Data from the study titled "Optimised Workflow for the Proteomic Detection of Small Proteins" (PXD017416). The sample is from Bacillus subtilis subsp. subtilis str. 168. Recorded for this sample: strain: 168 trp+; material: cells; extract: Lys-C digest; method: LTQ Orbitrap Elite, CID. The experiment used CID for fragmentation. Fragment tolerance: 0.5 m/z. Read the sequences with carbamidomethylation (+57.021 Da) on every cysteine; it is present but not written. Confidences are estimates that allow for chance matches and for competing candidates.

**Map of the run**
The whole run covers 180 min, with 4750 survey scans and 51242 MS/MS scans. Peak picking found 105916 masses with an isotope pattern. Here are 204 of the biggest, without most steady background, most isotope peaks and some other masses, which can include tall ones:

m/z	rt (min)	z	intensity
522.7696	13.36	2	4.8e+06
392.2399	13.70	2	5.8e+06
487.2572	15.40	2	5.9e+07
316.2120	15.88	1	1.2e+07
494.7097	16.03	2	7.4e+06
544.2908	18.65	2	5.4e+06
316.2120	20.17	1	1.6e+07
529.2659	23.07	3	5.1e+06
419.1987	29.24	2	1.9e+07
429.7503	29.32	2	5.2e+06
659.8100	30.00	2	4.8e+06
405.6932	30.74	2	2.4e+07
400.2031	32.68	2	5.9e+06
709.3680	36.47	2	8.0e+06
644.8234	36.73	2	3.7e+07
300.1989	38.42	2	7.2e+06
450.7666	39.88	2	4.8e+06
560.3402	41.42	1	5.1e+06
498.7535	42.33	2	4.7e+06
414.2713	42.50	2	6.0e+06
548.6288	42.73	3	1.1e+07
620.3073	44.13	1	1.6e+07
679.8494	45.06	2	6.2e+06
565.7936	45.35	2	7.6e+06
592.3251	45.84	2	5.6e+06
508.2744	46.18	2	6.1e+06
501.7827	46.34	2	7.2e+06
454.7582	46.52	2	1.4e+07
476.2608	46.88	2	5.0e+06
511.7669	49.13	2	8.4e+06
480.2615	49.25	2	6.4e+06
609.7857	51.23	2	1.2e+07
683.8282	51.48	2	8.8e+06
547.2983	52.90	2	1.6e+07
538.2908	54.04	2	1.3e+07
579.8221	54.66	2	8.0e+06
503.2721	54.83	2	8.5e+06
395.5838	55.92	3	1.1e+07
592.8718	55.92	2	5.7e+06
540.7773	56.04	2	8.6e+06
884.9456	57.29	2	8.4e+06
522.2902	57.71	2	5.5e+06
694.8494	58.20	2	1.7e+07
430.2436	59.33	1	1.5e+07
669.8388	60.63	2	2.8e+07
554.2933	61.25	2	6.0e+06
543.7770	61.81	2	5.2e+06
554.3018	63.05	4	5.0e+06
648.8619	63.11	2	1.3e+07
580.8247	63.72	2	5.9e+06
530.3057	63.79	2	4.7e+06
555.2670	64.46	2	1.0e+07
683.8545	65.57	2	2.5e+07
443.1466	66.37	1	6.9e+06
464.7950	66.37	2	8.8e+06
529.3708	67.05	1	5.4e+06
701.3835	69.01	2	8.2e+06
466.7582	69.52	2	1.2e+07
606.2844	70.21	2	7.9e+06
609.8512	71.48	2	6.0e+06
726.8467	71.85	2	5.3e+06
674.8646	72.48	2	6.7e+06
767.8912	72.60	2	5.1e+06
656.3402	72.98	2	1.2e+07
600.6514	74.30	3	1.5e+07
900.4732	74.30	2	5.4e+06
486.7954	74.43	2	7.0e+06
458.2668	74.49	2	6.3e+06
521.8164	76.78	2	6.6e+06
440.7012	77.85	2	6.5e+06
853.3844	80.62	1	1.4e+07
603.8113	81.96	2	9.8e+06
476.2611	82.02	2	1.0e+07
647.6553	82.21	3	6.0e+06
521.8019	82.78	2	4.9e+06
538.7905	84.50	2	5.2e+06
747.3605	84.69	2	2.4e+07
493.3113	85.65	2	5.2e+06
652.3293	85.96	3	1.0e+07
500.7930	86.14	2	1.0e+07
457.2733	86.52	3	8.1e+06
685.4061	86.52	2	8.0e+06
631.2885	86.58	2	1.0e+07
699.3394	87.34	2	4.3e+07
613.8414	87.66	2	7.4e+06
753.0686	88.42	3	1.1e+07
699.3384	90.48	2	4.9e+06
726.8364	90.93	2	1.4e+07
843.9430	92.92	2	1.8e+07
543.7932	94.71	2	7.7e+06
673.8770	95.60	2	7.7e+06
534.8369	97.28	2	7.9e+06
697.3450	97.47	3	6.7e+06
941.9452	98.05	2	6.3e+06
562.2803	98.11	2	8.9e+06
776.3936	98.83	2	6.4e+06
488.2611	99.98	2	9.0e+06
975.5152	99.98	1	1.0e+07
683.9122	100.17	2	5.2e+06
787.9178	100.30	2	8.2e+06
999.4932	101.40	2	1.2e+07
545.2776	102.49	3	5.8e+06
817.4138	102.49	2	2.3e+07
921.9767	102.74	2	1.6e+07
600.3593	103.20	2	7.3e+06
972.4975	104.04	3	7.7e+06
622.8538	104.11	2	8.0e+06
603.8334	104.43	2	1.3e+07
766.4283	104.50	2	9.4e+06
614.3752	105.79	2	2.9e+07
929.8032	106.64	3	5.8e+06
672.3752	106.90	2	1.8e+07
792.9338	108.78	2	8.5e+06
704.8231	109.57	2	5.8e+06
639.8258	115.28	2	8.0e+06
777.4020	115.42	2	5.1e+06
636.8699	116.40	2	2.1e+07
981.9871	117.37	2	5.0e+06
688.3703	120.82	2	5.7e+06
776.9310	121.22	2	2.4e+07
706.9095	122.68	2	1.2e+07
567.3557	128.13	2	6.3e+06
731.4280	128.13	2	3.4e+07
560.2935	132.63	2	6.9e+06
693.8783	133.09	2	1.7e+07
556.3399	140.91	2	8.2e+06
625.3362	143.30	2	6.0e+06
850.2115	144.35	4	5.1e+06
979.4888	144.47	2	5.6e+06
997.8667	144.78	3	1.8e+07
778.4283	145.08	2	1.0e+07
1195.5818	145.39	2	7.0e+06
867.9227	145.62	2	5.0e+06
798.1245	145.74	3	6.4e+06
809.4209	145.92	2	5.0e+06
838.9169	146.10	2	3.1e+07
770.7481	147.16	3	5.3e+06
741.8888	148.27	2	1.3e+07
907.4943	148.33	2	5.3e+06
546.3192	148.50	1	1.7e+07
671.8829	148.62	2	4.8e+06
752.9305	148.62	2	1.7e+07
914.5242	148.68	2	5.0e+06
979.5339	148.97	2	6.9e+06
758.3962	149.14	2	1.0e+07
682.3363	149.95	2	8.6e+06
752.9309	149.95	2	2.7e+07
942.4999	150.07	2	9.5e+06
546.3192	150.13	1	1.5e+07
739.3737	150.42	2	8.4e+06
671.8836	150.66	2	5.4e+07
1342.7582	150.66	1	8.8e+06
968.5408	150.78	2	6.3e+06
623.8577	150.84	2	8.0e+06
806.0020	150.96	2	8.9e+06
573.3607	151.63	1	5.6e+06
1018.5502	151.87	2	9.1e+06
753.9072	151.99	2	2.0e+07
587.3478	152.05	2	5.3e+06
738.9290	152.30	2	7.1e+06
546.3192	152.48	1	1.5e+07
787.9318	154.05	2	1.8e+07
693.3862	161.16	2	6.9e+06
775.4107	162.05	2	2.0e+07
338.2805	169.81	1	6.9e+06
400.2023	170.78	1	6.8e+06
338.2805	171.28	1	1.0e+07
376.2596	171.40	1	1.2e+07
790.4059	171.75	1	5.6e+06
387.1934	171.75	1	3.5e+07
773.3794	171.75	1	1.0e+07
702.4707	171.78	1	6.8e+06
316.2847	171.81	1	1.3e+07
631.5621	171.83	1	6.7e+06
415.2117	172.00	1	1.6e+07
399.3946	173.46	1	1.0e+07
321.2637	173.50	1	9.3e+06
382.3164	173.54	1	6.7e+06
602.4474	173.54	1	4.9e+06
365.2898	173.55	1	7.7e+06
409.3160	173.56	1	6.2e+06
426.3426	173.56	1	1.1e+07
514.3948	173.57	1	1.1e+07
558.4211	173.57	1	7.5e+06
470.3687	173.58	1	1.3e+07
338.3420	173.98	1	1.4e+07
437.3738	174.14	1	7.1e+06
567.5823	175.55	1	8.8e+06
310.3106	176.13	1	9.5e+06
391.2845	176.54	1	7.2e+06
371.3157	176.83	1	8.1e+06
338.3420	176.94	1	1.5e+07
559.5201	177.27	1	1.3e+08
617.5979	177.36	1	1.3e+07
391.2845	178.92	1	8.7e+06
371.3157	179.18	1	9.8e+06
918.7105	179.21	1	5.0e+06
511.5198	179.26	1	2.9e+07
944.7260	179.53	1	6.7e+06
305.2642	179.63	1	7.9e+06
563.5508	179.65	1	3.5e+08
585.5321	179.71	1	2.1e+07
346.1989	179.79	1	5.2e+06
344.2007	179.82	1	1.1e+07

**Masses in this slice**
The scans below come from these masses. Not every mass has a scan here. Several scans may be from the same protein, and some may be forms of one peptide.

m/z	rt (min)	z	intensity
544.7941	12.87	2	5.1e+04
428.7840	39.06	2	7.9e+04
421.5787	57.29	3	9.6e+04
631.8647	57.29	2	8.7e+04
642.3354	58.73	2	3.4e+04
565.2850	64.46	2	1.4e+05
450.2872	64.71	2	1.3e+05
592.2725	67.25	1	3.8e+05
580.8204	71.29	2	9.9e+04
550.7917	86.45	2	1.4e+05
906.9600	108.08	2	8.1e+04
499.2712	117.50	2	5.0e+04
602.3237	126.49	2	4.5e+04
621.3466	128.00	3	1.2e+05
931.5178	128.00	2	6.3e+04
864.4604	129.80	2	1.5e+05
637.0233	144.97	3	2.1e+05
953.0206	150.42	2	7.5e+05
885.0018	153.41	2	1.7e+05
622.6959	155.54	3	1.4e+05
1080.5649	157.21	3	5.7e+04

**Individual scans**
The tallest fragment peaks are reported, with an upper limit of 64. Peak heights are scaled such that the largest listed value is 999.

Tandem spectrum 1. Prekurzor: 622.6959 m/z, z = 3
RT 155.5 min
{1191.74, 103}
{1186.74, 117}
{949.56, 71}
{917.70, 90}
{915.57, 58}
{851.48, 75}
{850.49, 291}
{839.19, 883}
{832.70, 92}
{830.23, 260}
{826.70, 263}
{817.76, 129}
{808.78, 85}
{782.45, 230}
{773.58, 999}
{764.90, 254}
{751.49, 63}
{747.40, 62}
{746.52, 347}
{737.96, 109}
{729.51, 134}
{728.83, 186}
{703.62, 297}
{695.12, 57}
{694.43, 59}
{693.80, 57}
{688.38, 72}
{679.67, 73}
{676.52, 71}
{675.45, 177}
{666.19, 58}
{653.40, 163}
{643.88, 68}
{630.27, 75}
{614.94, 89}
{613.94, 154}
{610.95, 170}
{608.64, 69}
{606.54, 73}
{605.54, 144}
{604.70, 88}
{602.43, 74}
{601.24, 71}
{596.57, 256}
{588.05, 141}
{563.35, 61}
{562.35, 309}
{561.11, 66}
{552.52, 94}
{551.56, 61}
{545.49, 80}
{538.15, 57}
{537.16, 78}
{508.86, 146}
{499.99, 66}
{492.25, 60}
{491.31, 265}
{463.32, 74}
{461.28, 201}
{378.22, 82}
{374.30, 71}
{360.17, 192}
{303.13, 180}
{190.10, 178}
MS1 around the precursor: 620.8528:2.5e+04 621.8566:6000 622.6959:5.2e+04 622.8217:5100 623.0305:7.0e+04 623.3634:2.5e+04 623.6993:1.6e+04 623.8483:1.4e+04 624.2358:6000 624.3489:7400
Assignments: none
Peptide call: unknown

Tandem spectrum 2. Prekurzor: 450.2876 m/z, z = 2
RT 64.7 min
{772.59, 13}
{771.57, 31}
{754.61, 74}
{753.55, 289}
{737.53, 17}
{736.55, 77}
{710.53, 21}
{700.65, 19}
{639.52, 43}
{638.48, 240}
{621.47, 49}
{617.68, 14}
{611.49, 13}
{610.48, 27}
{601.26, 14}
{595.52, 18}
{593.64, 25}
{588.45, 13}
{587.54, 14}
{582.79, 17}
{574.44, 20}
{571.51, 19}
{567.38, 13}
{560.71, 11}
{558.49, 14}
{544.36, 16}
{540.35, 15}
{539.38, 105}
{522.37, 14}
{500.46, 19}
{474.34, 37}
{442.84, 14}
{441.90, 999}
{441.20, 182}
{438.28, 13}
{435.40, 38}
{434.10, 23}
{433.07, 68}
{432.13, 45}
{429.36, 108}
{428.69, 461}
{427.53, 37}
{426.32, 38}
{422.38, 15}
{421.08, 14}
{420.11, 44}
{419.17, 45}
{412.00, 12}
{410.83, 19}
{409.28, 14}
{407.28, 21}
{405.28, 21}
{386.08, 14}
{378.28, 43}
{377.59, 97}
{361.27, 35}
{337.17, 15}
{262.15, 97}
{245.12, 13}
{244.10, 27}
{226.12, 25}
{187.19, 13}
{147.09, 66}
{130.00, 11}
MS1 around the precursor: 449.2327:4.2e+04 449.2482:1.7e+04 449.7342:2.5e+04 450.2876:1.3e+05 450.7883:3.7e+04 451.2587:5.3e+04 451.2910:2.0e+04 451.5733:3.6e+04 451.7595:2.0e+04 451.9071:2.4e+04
Assignments: 147.09 [y1], 244.10 [y2-H2O], 262.15 [y2], 361.27 [y3], 377.59 [b6^2], 426.32 [b3], 441.20 [precursor-H2O^2], 474.34 [y4], 539.38 [b4], 540.35 [b4+i], 610.48 [a5], 621.47 [b5-NH3], 638.48 [b5], 639.52 [b5+i], 736.55 [b6-NH3], 737.53 [b6-NH3+i], 753.55 [b6], 754.61 [b6+i]
Peptide call: (carb)-RLILVDK 85%
Protein: Uncharacterized protein YjqA (yjqA, O34593) (or a close relative)

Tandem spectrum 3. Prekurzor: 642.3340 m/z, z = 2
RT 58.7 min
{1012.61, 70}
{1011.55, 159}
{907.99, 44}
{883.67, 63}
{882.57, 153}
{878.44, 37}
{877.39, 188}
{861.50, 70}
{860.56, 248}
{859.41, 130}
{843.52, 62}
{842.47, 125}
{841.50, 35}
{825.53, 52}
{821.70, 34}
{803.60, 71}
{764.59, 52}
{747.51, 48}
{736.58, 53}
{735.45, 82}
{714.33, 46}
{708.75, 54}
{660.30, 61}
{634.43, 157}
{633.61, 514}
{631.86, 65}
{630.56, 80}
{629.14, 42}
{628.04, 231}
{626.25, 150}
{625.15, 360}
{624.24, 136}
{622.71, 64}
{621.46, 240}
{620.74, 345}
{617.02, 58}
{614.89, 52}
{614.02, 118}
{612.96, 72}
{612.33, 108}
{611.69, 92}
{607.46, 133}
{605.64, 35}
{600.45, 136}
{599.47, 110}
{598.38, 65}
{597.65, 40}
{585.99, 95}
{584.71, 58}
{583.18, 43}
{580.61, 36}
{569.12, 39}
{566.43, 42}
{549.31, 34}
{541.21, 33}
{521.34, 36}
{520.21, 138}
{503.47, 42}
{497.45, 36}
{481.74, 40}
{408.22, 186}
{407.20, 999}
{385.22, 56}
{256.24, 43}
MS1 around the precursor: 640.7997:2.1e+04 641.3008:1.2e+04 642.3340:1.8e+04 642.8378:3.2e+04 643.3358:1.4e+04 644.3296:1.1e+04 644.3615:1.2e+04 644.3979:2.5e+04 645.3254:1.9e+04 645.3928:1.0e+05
Assignments: 256.24 [b2-NH3], 385.22 [b3-NH3], 407.20 [y3], 408.22 [y3+i], 520.21 [y4], 549.31 [b4], 607.46 [y5], 633.61 [precursor-H2O^2], 660.30 [b5-NH3], 735.45 [y6], 747.51 [b6-NH3], 859.41 [b7-H2O], 860.56 [b7-NH3], 861.50 [b7-NH3+i], 877.39 [b7], 878.44 [b7+i], 882.57 [y7], 883.67 [y7+i], 1011.55 [y8], 1012.61 [y8+i]
Peptide call: (carb)-KTEFQSIPYK 45%; else K(carb)TEFQSIPYK 45%
Protein: Uncharacterized protein YjqA (yjqA, O34593)

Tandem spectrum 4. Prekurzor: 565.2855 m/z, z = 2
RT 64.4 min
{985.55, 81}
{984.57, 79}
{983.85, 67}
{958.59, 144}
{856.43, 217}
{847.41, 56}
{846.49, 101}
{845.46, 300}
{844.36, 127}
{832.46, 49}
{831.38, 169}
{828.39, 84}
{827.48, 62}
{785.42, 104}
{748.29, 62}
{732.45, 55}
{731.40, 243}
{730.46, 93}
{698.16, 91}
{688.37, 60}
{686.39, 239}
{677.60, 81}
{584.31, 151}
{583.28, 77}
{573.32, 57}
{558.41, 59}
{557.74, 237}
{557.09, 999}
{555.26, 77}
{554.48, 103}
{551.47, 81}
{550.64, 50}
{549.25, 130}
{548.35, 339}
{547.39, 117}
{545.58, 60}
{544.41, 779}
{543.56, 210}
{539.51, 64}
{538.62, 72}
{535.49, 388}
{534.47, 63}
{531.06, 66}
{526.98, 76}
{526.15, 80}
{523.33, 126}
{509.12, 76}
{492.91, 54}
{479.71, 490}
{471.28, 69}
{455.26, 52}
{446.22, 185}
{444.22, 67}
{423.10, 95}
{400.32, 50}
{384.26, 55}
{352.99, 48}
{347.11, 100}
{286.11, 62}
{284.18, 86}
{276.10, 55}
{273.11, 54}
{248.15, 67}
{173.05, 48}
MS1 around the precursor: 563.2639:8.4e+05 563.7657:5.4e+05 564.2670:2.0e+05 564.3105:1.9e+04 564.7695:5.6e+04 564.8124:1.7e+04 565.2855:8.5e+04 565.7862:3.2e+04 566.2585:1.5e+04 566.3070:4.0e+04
Assignments: 173.05 [b1], 284.18 [y2], 286.11 [b2], 400.32 [b3], 423.10 [y7^2], 479.71 [y8^2], 547.39 [b4], 583.28 [y5], 730.46 [y6], 827.48 [y7-NH3], 828.39 [b7-H2O], 844.36 [y7]
Peptide call: (carb)-EINFEAVHK 80%
Protein: Octanoyltransferase LipM (lipM, P54511), if the peptide is right

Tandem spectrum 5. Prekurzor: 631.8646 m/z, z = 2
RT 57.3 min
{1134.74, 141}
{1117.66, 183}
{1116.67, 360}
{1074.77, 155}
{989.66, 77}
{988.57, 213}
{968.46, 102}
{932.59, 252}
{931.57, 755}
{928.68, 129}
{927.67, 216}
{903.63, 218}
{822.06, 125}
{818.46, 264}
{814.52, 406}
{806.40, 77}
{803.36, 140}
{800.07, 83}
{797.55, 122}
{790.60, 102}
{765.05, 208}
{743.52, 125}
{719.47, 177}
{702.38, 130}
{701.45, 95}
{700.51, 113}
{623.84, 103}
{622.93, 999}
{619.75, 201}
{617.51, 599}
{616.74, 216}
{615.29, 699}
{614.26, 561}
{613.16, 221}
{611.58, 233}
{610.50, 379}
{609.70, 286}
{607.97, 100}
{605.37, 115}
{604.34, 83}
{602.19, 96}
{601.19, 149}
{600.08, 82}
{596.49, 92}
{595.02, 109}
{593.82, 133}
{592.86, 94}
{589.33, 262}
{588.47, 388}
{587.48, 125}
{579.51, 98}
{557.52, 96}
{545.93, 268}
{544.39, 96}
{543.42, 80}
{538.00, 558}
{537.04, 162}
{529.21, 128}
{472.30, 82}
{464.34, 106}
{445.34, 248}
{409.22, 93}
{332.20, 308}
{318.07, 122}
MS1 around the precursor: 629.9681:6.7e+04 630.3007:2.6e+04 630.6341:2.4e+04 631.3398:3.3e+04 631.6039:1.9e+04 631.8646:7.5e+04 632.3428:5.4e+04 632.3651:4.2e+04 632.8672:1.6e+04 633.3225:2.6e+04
Assignments: 332.20 [y3], 445.34 [y4], 464.34 [y8^2], 538.00 [y9^2], 544.39 [y5], 588.47 [y10^2], 622.93 [precursor-H2O^2], 700.51 [y6], 702.38 [b6-NH3], 719.47 [b6], 814.52 [y7], 818.46 [b7], 927.67 [y8], 928.68 [y8+i], 931.57 [b8], 932.59 [b8+i], 988.57 [b9], 989.66 [b9+i], 1074.77 [y9], 1116.67 [b10], 1117.66 [b10+i]
Peptide call: STFLNRVIGQK 99%
Protein: GTPase Era (era, P42182)

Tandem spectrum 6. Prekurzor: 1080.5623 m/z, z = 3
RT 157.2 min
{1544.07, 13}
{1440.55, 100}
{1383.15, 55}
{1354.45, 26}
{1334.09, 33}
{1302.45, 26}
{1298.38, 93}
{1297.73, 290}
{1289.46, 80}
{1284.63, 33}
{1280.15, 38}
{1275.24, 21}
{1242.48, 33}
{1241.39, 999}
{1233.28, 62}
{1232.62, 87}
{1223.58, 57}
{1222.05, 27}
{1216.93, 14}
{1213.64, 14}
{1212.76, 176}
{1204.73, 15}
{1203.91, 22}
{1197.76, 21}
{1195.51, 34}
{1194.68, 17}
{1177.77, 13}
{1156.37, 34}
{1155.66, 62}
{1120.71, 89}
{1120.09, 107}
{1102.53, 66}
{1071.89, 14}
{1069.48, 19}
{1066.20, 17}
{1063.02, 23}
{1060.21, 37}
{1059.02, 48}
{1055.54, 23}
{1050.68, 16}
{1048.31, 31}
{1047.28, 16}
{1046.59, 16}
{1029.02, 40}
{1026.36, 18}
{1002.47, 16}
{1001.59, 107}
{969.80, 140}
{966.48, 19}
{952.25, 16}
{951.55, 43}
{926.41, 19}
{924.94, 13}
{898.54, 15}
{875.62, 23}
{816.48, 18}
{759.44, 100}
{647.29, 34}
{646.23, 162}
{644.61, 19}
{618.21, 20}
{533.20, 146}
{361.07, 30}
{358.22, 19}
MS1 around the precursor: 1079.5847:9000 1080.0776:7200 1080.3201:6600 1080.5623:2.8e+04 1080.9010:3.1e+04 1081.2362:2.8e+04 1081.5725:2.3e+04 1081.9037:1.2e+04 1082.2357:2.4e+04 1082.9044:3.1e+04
Assignments: 361.07 [b3], 533.20 [b5], 646.23 [b6], 647.29 [b6+i], 759.44 [b7], 875.62 [y16^2], 969.80 [y18^2], 1001.59 [b10], 1002.47 [b10+i], 1120.09 [y21^2], 1155.66 [y22^2], 1212.76 [y23^2], 1232.62 [y24-NH3^2 or y24-H2O^2], 1241.39 [y24^2], 1284.63 [b13-H2O], 1297.73 [y25^2], 1354.45 [y26^2], 1440.55 [y28^2]
Peptide call: (carb)-GFIDGLLGNASTLSTAAVQEELAHILLEGEK 40%
Protein: Uncharacterized protein YjqA (yjqA, O34593), if the peptide is right

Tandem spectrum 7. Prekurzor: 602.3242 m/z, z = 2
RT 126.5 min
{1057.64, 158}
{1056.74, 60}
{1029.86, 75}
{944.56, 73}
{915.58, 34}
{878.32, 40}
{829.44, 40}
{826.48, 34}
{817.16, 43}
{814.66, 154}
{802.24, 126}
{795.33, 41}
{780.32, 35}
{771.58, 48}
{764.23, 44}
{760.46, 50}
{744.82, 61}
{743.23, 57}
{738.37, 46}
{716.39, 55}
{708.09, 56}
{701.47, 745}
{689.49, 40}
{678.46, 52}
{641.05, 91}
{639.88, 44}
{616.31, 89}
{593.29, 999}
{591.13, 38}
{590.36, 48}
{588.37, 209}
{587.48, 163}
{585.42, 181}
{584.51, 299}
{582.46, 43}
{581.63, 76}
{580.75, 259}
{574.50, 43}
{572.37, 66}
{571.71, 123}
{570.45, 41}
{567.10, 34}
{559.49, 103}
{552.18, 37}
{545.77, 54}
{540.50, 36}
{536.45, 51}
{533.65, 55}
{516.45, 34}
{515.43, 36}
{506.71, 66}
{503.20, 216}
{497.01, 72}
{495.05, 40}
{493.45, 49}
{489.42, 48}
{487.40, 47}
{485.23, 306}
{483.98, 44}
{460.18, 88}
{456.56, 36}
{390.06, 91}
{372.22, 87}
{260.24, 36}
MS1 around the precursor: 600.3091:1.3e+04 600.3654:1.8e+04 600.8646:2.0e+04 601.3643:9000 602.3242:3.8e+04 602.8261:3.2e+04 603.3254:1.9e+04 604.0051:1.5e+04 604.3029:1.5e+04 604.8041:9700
Assignments: 260.24 [y2], 372.22 [b3-H2O], 390.06 [b3], 460.18 [y4], 485.23 [b4-H2O], 503.20 [b4], 570.45 [y5-H2O], 588.37 [y5], 593.29 [precursor-H2O^2], 616.31 [b5], 701.47 [y6], 814.66 [y7], 915.58 [y8], 944.56 [b8], 1057.64 [b9]
Peptide call: (carb)-MNTLIQEAIK 90%
Protein: TPR repeat-containing protein YpiA (ypiA, P54389)

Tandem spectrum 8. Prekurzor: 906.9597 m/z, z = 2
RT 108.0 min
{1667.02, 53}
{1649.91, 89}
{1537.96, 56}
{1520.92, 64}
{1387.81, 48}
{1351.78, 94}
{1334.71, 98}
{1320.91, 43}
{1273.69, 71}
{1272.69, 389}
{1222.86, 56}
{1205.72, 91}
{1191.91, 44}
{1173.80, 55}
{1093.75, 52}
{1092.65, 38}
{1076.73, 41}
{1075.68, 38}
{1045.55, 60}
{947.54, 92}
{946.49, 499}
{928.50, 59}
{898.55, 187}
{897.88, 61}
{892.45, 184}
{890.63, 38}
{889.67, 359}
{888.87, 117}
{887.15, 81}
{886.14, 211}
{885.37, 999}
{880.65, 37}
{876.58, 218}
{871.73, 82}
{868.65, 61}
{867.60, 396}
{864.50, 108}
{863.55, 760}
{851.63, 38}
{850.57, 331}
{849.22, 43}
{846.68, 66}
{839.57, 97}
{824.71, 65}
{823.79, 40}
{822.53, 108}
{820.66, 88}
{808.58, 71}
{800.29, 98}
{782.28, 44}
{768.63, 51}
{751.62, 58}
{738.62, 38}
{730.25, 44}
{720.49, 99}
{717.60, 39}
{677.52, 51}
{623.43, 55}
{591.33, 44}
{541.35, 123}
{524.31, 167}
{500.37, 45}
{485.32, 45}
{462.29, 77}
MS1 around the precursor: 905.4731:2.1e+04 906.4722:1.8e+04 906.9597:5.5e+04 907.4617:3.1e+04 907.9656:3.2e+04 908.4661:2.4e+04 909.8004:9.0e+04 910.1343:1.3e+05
Assignments: 462.29 [y3], 524.31 [b4-NH3], 541.35 [b4], 591.33 [y4], 623.43 [b5-NH3], 720.49 [y5], 751.62 [b6-NH3], 768.63 [b6], 839.57 [a7], 850.57 [b7-NH3], 851.63 [b7-NH3+i], 867.60 [b7], 868.65 [b7+i], 928.50 [y7-H2O], 946.49 [y7], 947.54 [y7+i], 1045.55 [y8], 1075.68 [b9-H2O], 1076.73 [b9-NH3], 1093.75 [b9], 1205.72 [b10-NH3], 1222.86 [b10], 1272.69 [y10], 1273.69 [y10+i], 1334.71 [b11-NH3], 1351.78 [b11], 1387.81 [y11], 1520.92 [b12-NH3], 1537.96 [b12], 1649.91 [b13-NH3], 1667.02 [b13]
Peptide call: (carb)-RILDVQVPEEEWEK 80%
Protein: Dihydroxy-acid dehydratase (ilvD, P51785), if the peptide is right

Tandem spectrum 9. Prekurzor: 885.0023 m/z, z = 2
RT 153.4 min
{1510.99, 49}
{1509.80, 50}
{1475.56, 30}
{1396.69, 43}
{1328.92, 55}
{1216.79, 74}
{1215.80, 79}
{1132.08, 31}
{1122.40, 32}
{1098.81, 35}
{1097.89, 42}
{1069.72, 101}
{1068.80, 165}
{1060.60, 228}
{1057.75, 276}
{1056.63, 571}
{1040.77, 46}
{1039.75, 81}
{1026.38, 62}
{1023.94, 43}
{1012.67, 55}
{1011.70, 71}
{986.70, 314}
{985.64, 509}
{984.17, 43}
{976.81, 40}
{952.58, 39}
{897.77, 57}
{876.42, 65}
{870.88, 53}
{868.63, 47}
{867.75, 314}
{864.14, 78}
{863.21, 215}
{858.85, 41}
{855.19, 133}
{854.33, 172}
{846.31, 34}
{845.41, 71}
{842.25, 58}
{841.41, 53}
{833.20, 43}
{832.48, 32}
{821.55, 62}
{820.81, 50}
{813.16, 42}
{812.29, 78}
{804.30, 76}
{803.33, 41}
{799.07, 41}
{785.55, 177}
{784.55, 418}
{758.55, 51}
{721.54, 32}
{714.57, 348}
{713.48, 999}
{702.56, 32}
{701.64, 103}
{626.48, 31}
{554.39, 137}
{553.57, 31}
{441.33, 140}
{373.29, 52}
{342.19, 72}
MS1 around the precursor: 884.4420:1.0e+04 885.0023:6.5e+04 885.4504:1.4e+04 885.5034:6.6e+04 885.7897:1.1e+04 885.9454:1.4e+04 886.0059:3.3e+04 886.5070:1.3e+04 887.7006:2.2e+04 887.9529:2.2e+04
Assignments: 342.19 [b4], 373.29 [y3], 441.33 [b5], 554.39 [b6], 701.64 [b7], 702.56 [b7+i], 713.48 [y7], 714.57 [y7+i], 758.55 [b8], 784.55 [y8], 785.55 [y8+i], 985.64 [b10], 986.70 [b10+i], 1011.70 [y10], 1012.67 [y10+i], 1039.75 [b11-NH3], 1040.77 [b11-NH3+i], 1056.63 [b11], 1057.75 [b11+i], 1068.80 [y11], 1069.72 [y11+i], 1215.80 [y12], 1216.79 [y12+i], 1328.92 [y13], 1396.69 [b15], 1509.80 [b16], 1510.99 [b16+i]
Peptide call: (carb)-GGLAVLFGNLAPDGAIIK 90%
Protein: Dihydroxy-acid dehydratase (ilvD, P51785)

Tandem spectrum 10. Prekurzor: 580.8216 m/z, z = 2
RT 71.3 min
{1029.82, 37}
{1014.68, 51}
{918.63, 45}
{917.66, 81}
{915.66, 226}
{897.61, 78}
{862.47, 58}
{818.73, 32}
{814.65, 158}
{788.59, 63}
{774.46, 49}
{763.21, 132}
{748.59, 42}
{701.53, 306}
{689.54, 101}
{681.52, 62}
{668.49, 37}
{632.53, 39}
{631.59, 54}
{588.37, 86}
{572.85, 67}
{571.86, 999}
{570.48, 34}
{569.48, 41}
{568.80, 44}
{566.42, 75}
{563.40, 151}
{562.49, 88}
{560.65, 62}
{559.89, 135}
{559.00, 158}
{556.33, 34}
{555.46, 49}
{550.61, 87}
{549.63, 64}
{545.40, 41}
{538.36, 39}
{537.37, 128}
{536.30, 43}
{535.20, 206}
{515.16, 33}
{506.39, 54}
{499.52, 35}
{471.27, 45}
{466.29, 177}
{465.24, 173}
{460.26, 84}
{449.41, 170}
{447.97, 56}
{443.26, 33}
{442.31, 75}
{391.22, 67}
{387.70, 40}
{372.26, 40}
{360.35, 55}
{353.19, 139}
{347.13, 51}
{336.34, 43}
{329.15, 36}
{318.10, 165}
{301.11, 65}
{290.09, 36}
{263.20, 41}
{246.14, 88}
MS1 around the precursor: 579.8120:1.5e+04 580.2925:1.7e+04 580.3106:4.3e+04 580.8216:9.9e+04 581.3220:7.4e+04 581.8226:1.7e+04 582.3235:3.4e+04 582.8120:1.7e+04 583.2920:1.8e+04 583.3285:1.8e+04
Compared with scan 7, this peptide measures about 43.01 Da lighter. Recurring here: scan 7's y5, y6, y7 and y8. Shifted by that mass: that scan's b3 to 347.13, b9 to 1014.68.
Assignments: 246.14 [b2], 329.15 [b3-H2O], 347.13 [b3], 449.41 [y8-H2O^2], 460.26 [b4 or y4], 545.40 [a5], 555.46 [b5-H2O], 571.86 [precursor-H2O^2], 588.37 [y5], 701.53 [y6], 814.65 [y7], 897.61 [y8-H2O], 915.66 [y8], 1014.68 [b9]
Peptide call: MNTLIQEAIK 99%
Protein: TPR repeat-containing protein YpiA (ypiA, P54389)

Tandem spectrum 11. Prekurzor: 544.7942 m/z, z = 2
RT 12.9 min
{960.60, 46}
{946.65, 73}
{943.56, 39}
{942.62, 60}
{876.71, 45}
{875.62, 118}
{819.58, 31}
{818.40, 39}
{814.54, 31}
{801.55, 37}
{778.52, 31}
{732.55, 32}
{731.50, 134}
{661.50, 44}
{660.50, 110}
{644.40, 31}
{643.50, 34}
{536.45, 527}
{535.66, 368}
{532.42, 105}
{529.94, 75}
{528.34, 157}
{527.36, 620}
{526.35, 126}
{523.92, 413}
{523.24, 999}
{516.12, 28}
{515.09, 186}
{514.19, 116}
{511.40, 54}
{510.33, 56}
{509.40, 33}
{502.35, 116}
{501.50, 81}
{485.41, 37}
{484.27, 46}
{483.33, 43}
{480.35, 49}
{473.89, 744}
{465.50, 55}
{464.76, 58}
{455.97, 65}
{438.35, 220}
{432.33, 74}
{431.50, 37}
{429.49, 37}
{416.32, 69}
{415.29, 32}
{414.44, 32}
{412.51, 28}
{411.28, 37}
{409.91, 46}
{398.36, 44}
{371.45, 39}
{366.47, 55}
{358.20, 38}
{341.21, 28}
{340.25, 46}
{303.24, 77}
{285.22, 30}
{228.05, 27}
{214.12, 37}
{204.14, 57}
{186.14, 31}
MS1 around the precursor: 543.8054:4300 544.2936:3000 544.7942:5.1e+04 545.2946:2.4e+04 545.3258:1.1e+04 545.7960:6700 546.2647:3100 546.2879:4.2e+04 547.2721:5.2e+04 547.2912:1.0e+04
Assignments: 186.14 [a2], 340.25 [b4-H2O], 358.20 [b4], 411.28 [b5-H2O], 414.44 [y3-NH3], 431.50 [y3], 438.35 [y8^2], 473.89 [y9^2], 532.42 [y4], 535.66 [precursor-H2O^2], 643.50 [y5-NH3], 660.50 [y5], 661.50 [y5+i], 731.50 [y6], 732.55 [y6+i], 801.55 [y7-NH3], 814.54 [b8], 875.62 [y8], 876.71 [y8+i], 942.62 [b9], 943.56 [b9+i], 946.65 [y9]
Peptide call: (carb)-VAGSAQTRQK 85%
Protein: Octanoyltransferase LipM (lipM, P54511)

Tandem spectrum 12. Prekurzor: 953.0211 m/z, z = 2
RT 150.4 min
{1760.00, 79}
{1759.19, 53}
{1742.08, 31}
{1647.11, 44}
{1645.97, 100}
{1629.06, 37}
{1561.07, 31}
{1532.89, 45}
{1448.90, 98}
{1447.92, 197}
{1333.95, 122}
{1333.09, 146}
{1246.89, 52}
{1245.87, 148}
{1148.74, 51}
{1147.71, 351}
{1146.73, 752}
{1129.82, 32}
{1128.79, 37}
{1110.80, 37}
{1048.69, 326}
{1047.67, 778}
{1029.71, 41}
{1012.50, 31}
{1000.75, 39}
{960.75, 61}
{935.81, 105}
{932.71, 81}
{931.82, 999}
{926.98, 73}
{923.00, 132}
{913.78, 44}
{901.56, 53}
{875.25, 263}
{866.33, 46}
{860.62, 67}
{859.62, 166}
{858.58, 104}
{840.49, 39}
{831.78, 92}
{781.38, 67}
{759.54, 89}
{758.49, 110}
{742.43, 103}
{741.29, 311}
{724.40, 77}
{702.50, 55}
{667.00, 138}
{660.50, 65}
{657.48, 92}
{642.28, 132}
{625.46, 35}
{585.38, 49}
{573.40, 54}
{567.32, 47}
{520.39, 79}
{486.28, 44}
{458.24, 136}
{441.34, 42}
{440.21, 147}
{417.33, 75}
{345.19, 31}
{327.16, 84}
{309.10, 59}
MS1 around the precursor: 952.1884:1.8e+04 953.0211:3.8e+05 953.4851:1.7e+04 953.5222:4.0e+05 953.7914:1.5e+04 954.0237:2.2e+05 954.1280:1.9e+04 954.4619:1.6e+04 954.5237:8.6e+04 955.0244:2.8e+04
Assignments: 327.16 [b3-H2O], 345.19 [b3], 458.24 [b4], 520.39 [y4], 573.40 [b5], 642.28 [b6-H2O], 657.48 [y5], 660.50 [b6], 667.00 [y12^2], 724.40 [y13^2], 758.49 [y6], 759.54 [b7], 831.78 [y15^2], 840.49 [b8-H2O], 858.58 [b8], 859.62 [y7], 860.62 [y7+i], 875.25 [y16^2], 960.75 [y8], 1029.71 [y9-H2O], 1047.67 [y9], 1048.69 [y9+i], 1128.79 [y10-H2O], 1146.73 [y10], 1245.87 [y11], 1246.89 [y11+i], 1447.92 [y13], 1448.90 [y13+i], 1532.89 [b14], 1561.07 [y14], 1645.97 [b15], 1647.11 [b15+i], 1759.19 [b16]
Peptide call: (carb)-LSTLDSVVSTTTHFILK 90%
Protein: Uncharacterized HTH-type transcriptional regulator YugG (yugG, O05236)

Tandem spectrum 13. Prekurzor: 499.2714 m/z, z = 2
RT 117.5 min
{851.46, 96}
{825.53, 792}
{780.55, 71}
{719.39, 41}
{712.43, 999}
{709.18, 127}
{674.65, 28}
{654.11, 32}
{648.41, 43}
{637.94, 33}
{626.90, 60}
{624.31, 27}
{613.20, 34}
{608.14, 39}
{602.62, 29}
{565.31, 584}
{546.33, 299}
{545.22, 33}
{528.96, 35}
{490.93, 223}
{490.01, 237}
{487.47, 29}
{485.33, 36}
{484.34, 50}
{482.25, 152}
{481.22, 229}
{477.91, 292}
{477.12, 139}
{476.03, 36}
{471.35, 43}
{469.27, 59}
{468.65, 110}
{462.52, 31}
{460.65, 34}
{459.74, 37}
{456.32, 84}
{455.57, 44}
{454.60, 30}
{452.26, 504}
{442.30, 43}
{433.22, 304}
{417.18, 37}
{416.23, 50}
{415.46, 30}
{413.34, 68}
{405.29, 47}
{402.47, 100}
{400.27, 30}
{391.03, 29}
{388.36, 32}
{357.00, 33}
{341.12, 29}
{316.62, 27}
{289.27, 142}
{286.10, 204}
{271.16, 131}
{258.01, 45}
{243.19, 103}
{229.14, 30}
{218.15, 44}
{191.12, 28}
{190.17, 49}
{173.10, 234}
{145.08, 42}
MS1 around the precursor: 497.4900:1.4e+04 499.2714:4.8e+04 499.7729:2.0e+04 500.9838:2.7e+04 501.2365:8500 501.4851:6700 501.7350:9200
Assignments: 145.08 [a1], 173.10 [b1], 218.15 [y2], 271.16 [y3-H2O], 286.10 [b2], 289.27 [y3], 405.29 [a3], 433.22 [b3], 452.26 [y4], 546.33 [b4], 565.31 [y5], 712.43 [y6], 780.55 [b6], 825.53 [y7], 851.46 [b7]
Peptide call: (carb)-ELFLYAAK 90%
Protein: TPR repeat-containing protein YpiA (ypiA, P54389)

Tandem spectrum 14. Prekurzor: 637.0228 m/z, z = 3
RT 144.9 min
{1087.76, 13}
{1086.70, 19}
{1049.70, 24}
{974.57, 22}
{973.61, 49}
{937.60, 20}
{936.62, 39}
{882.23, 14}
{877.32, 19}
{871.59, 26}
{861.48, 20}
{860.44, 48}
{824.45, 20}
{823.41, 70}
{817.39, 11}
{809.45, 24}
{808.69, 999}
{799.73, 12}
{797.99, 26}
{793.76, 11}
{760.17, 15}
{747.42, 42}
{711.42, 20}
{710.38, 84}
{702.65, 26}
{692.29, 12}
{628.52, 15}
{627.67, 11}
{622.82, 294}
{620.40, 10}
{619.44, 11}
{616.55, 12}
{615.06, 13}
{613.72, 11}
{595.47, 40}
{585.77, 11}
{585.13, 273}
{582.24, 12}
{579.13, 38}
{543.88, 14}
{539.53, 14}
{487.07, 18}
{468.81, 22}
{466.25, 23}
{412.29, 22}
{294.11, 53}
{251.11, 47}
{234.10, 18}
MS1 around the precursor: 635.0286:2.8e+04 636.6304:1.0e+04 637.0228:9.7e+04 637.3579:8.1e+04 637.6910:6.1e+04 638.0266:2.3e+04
Assignments: 294.11 [b2], 412.29 [y6^2], 466.25 [y3], 585.13 [y14^3], 595.47 [y4], 702.65 [y11^2], 710.38 [y5], 711.42 [y5+i], 747.42 [b6], 808.69 [y13^2], 823.41 [y6], 824.45 [y6+i], 860.44 [b7], 861.48 [b7+i], 936.62 [y7], 937.60 [y7+i], 973.61 [b8], 974.57 [b8+i], 1049.70 [y8]
Peptide call: (carb)-IHPDQLLLLIDEYRK 85%
Protein: GTPase Era (era, P42182)

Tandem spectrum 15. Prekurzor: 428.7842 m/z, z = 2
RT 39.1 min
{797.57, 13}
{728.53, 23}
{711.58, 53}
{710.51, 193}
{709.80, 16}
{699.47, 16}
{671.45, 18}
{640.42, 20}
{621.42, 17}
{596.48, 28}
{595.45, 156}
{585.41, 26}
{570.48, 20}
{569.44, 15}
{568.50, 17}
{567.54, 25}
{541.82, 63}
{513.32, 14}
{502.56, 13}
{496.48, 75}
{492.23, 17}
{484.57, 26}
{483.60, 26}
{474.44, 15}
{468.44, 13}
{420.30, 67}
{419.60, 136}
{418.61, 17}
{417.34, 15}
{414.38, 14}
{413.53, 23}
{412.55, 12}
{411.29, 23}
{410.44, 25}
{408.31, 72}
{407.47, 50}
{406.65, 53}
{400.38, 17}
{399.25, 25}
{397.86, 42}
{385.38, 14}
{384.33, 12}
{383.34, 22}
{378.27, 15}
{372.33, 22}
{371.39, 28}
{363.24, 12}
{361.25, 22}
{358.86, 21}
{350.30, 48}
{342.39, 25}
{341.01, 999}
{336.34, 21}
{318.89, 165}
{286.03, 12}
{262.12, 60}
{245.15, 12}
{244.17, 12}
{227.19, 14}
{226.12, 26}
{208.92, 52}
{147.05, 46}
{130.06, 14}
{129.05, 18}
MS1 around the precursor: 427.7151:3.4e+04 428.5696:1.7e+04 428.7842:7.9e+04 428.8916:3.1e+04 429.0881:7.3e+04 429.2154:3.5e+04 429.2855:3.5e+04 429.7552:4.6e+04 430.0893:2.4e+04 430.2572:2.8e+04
Compared with scan 2, the neutral mass is about 43.01 Da lighter. Recurring here: that scan's y1, y2 and y3. Shifted by that mass: scan 2's b3 to 383.34, b4 to 496.48, b5 to 595.45, b6 to 710.51.
Assignments: 147.05 [y1], 262.12 [y2], 361.25 [y3], 383.34 [b3], 419.60 [precursor-H2O^2], 496.48 [b4], 595.45 [b5], 596.48 [b5+i], 710.51 [b6], 711.58 [b6+i]
Peptide call: RLILVDK 90%; else RILLVDK 5%
Protein: Uncharacterized protein YjqA (yjqA, O34593) (or a close relative)

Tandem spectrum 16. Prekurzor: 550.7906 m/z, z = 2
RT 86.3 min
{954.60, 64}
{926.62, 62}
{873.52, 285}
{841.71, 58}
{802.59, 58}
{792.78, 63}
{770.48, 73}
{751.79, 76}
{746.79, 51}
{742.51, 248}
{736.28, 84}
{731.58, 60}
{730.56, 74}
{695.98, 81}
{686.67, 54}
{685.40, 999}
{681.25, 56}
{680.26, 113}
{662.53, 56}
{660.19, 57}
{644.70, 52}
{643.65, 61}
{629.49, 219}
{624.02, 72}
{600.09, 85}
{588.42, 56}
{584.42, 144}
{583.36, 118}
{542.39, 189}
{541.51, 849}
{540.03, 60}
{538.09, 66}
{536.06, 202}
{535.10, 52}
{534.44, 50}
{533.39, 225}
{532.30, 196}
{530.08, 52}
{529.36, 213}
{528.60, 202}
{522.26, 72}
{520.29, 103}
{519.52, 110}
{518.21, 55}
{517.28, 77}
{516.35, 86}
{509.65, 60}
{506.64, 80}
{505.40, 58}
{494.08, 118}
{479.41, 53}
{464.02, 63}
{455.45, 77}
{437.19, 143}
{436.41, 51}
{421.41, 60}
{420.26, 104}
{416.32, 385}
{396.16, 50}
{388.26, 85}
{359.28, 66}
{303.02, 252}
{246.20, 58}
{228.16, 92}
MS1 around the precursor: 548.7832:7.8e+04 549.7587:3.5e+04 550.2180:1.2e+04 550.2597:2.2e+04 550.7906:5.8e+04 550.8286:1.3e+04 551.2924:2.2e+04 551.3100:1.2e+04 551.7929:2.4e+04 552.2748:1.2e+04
Assignments: 228.16 [b2-H2O or y2-H2O], 303.02 [b3], 388.26 [a4], 416.32 [b4], 541.51 [precursor-H2O^2], 588.42 [y5], 685.40 [y6], 954.60 [b9]
Peptide call: (carb)-MAGIPVNEVK 90%
Protein: Uncharacterized HTH-type transcriptional regulator YugG (yugG, O05236)

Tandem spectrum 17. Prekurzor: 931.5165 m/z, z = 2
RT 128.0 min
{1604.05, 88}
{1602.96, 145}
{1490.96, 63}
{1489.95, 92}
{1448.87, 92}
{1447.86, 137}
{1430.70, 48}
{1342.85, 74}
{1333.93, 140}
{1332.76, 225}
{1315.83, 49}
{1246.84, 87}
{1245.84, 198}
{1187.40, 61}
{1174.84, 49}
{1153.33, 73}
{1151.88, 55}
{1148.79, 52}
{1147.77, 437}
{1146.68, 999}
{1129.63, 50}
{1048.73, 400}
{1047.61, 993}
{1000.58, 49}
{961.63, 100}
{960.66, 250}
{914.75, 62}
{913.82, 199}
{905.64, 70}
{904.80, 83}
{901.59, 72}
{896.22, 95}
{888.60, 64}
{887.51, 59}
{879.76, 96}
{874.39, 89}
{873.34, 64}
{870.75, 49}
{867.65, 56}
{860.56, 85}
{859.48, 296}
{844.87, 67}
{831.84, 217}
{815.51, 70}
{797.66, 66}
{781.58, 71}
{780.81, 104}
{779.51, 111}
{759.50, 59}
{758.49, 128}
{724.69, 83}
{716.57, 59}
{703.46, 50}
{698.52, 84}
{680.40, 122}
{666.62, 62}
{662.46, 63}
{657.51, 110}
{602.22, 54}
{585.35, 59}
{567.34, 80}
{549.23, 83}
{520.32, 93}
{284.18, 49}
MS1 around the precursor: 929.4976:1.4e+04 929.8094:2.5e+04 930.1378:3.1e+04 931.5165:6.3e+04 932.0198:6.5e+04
Compared with scan 12, this peptide measures about 43.01 Da lighter. Recurring here: that scan's y7, y8, y9, y10, y11, y13, y13^2 and y15^2. Moved by the same mass: that scan's b7 to 716.57, b8 to 815.51, b14 to 1489.95, b15 to 1602.96.
Assignments: 284.18 [b3-H2O], 520.32 [y4], 657.51 [y5], 698.52 [b7-H2O], 716.57 [b7], 724.69 [y13^2], 758.49 [y6], 759.50 [y6+i], 815.51 [b8], 831.84 [y15^2], 859.48 [y7], 860.56 [y7+i], 960.66 [y8], 961.63 [y8+i], 1047.61 [y9], 1048.73 [y9+i], 1129.63 [y10-NH3], 1146.68 [y10], 1147.77 [y10+i], 1245.84 [y11], 1246.84 [y11+i], 1315.83 [y12-NH3], 1332.76 [y12], 1333.93 [y12+i], 1342.85 [b13], 1447.86 [y13], 1448.87 [y13+i], 1489.95 [b14], 1490.96 [b14+i], 1602.96 [b15], 1604.05 [b15+i]
Peptide call: LSTLDSVVSTTTHFILK 99%
Protein: Uncharacterized HTH-type transcriptional regulator YugG (yugG, O05236)

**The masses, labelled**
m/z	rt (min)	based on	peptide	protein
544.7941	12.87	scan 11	(carb)-VAGSAQTRQK	lipM
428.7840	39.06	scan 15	RLILVDK	yjqA (or a close relative)
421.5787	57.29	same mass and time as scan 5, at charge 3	STFLNRVIGQK	era
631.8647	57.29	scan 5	STFLNRVIGQK	era
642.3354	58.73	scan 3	(carb)-KTEFQSIPYK (site uncertain)	yjqA
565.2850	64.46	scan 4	(carb)-EINFEAVHK (uncertain)	lipM, if the peptide is right
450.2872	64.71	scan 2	(carb)-RLILVDK	yjqA (or a close relative)
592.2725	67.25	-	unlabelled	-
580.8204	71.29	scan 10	MNTLIQEAIK	ypiA
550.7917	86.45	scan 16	(carb)-MAGIPVNEVK	yugG
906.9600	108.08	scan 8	(carb)-RILDVQVPEEEWEK (uncertain)	ilvD, if the peptide is right
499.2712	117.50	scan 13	(carb)-ELFLYAAK	ypiA
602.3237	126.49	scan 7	(carb)-MNTLIQEAIK	ypiA
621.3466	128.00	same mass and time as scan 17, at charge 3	LSTLDSVVSTTTHFILK	yugG
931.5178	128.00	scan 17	LSTLDSVVSTTTHFILK	yugG
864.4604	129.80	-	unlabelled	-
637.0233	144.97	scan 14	(carb)-IHPDQLLLLIDEYRK	era
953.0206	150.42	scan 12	(carb)-LSTLDSVVSTTTHFILK	yugG
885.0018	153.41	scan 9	(carb)-GGLAVLFGNLAPDGAIIK	ilvD
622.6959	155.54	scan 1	unlabelled	-
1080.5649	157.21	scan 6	(carb)-GFIDGLLGNASTLSTAAVQEELAHILLEGEK (only a guess)	yjqA, if the peptide is right

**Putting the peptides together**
- Scans 2, 3 and 15: 2 peptides of Uncharacterized protein YjqA (yjqA, O34593). These scans cover residues 50-56 and 63-72 of its 125 residues. 1 of the peptides could also come from a close relative. Scan 6 may belong here too.
- Scans 5 and 14: 2 peptides of GTPase Era (era, P42182). These scans cover residues 22-32 and 129-143 of its 301 residues.
- Scans 7, 10 and 13: 2 peptides of TPR repeat-containing protein YpiA (ypiA, P54389). These scans cover residues 1-10 and 273-280 of its 423 residues.
- Scans 12, 16 and 17: 2 peptides of Uncharacterized HTH-type transcriptional regulator YugG (yugG, O05236). These scans cover residues 28-37 and 128-144 of its 166 residues.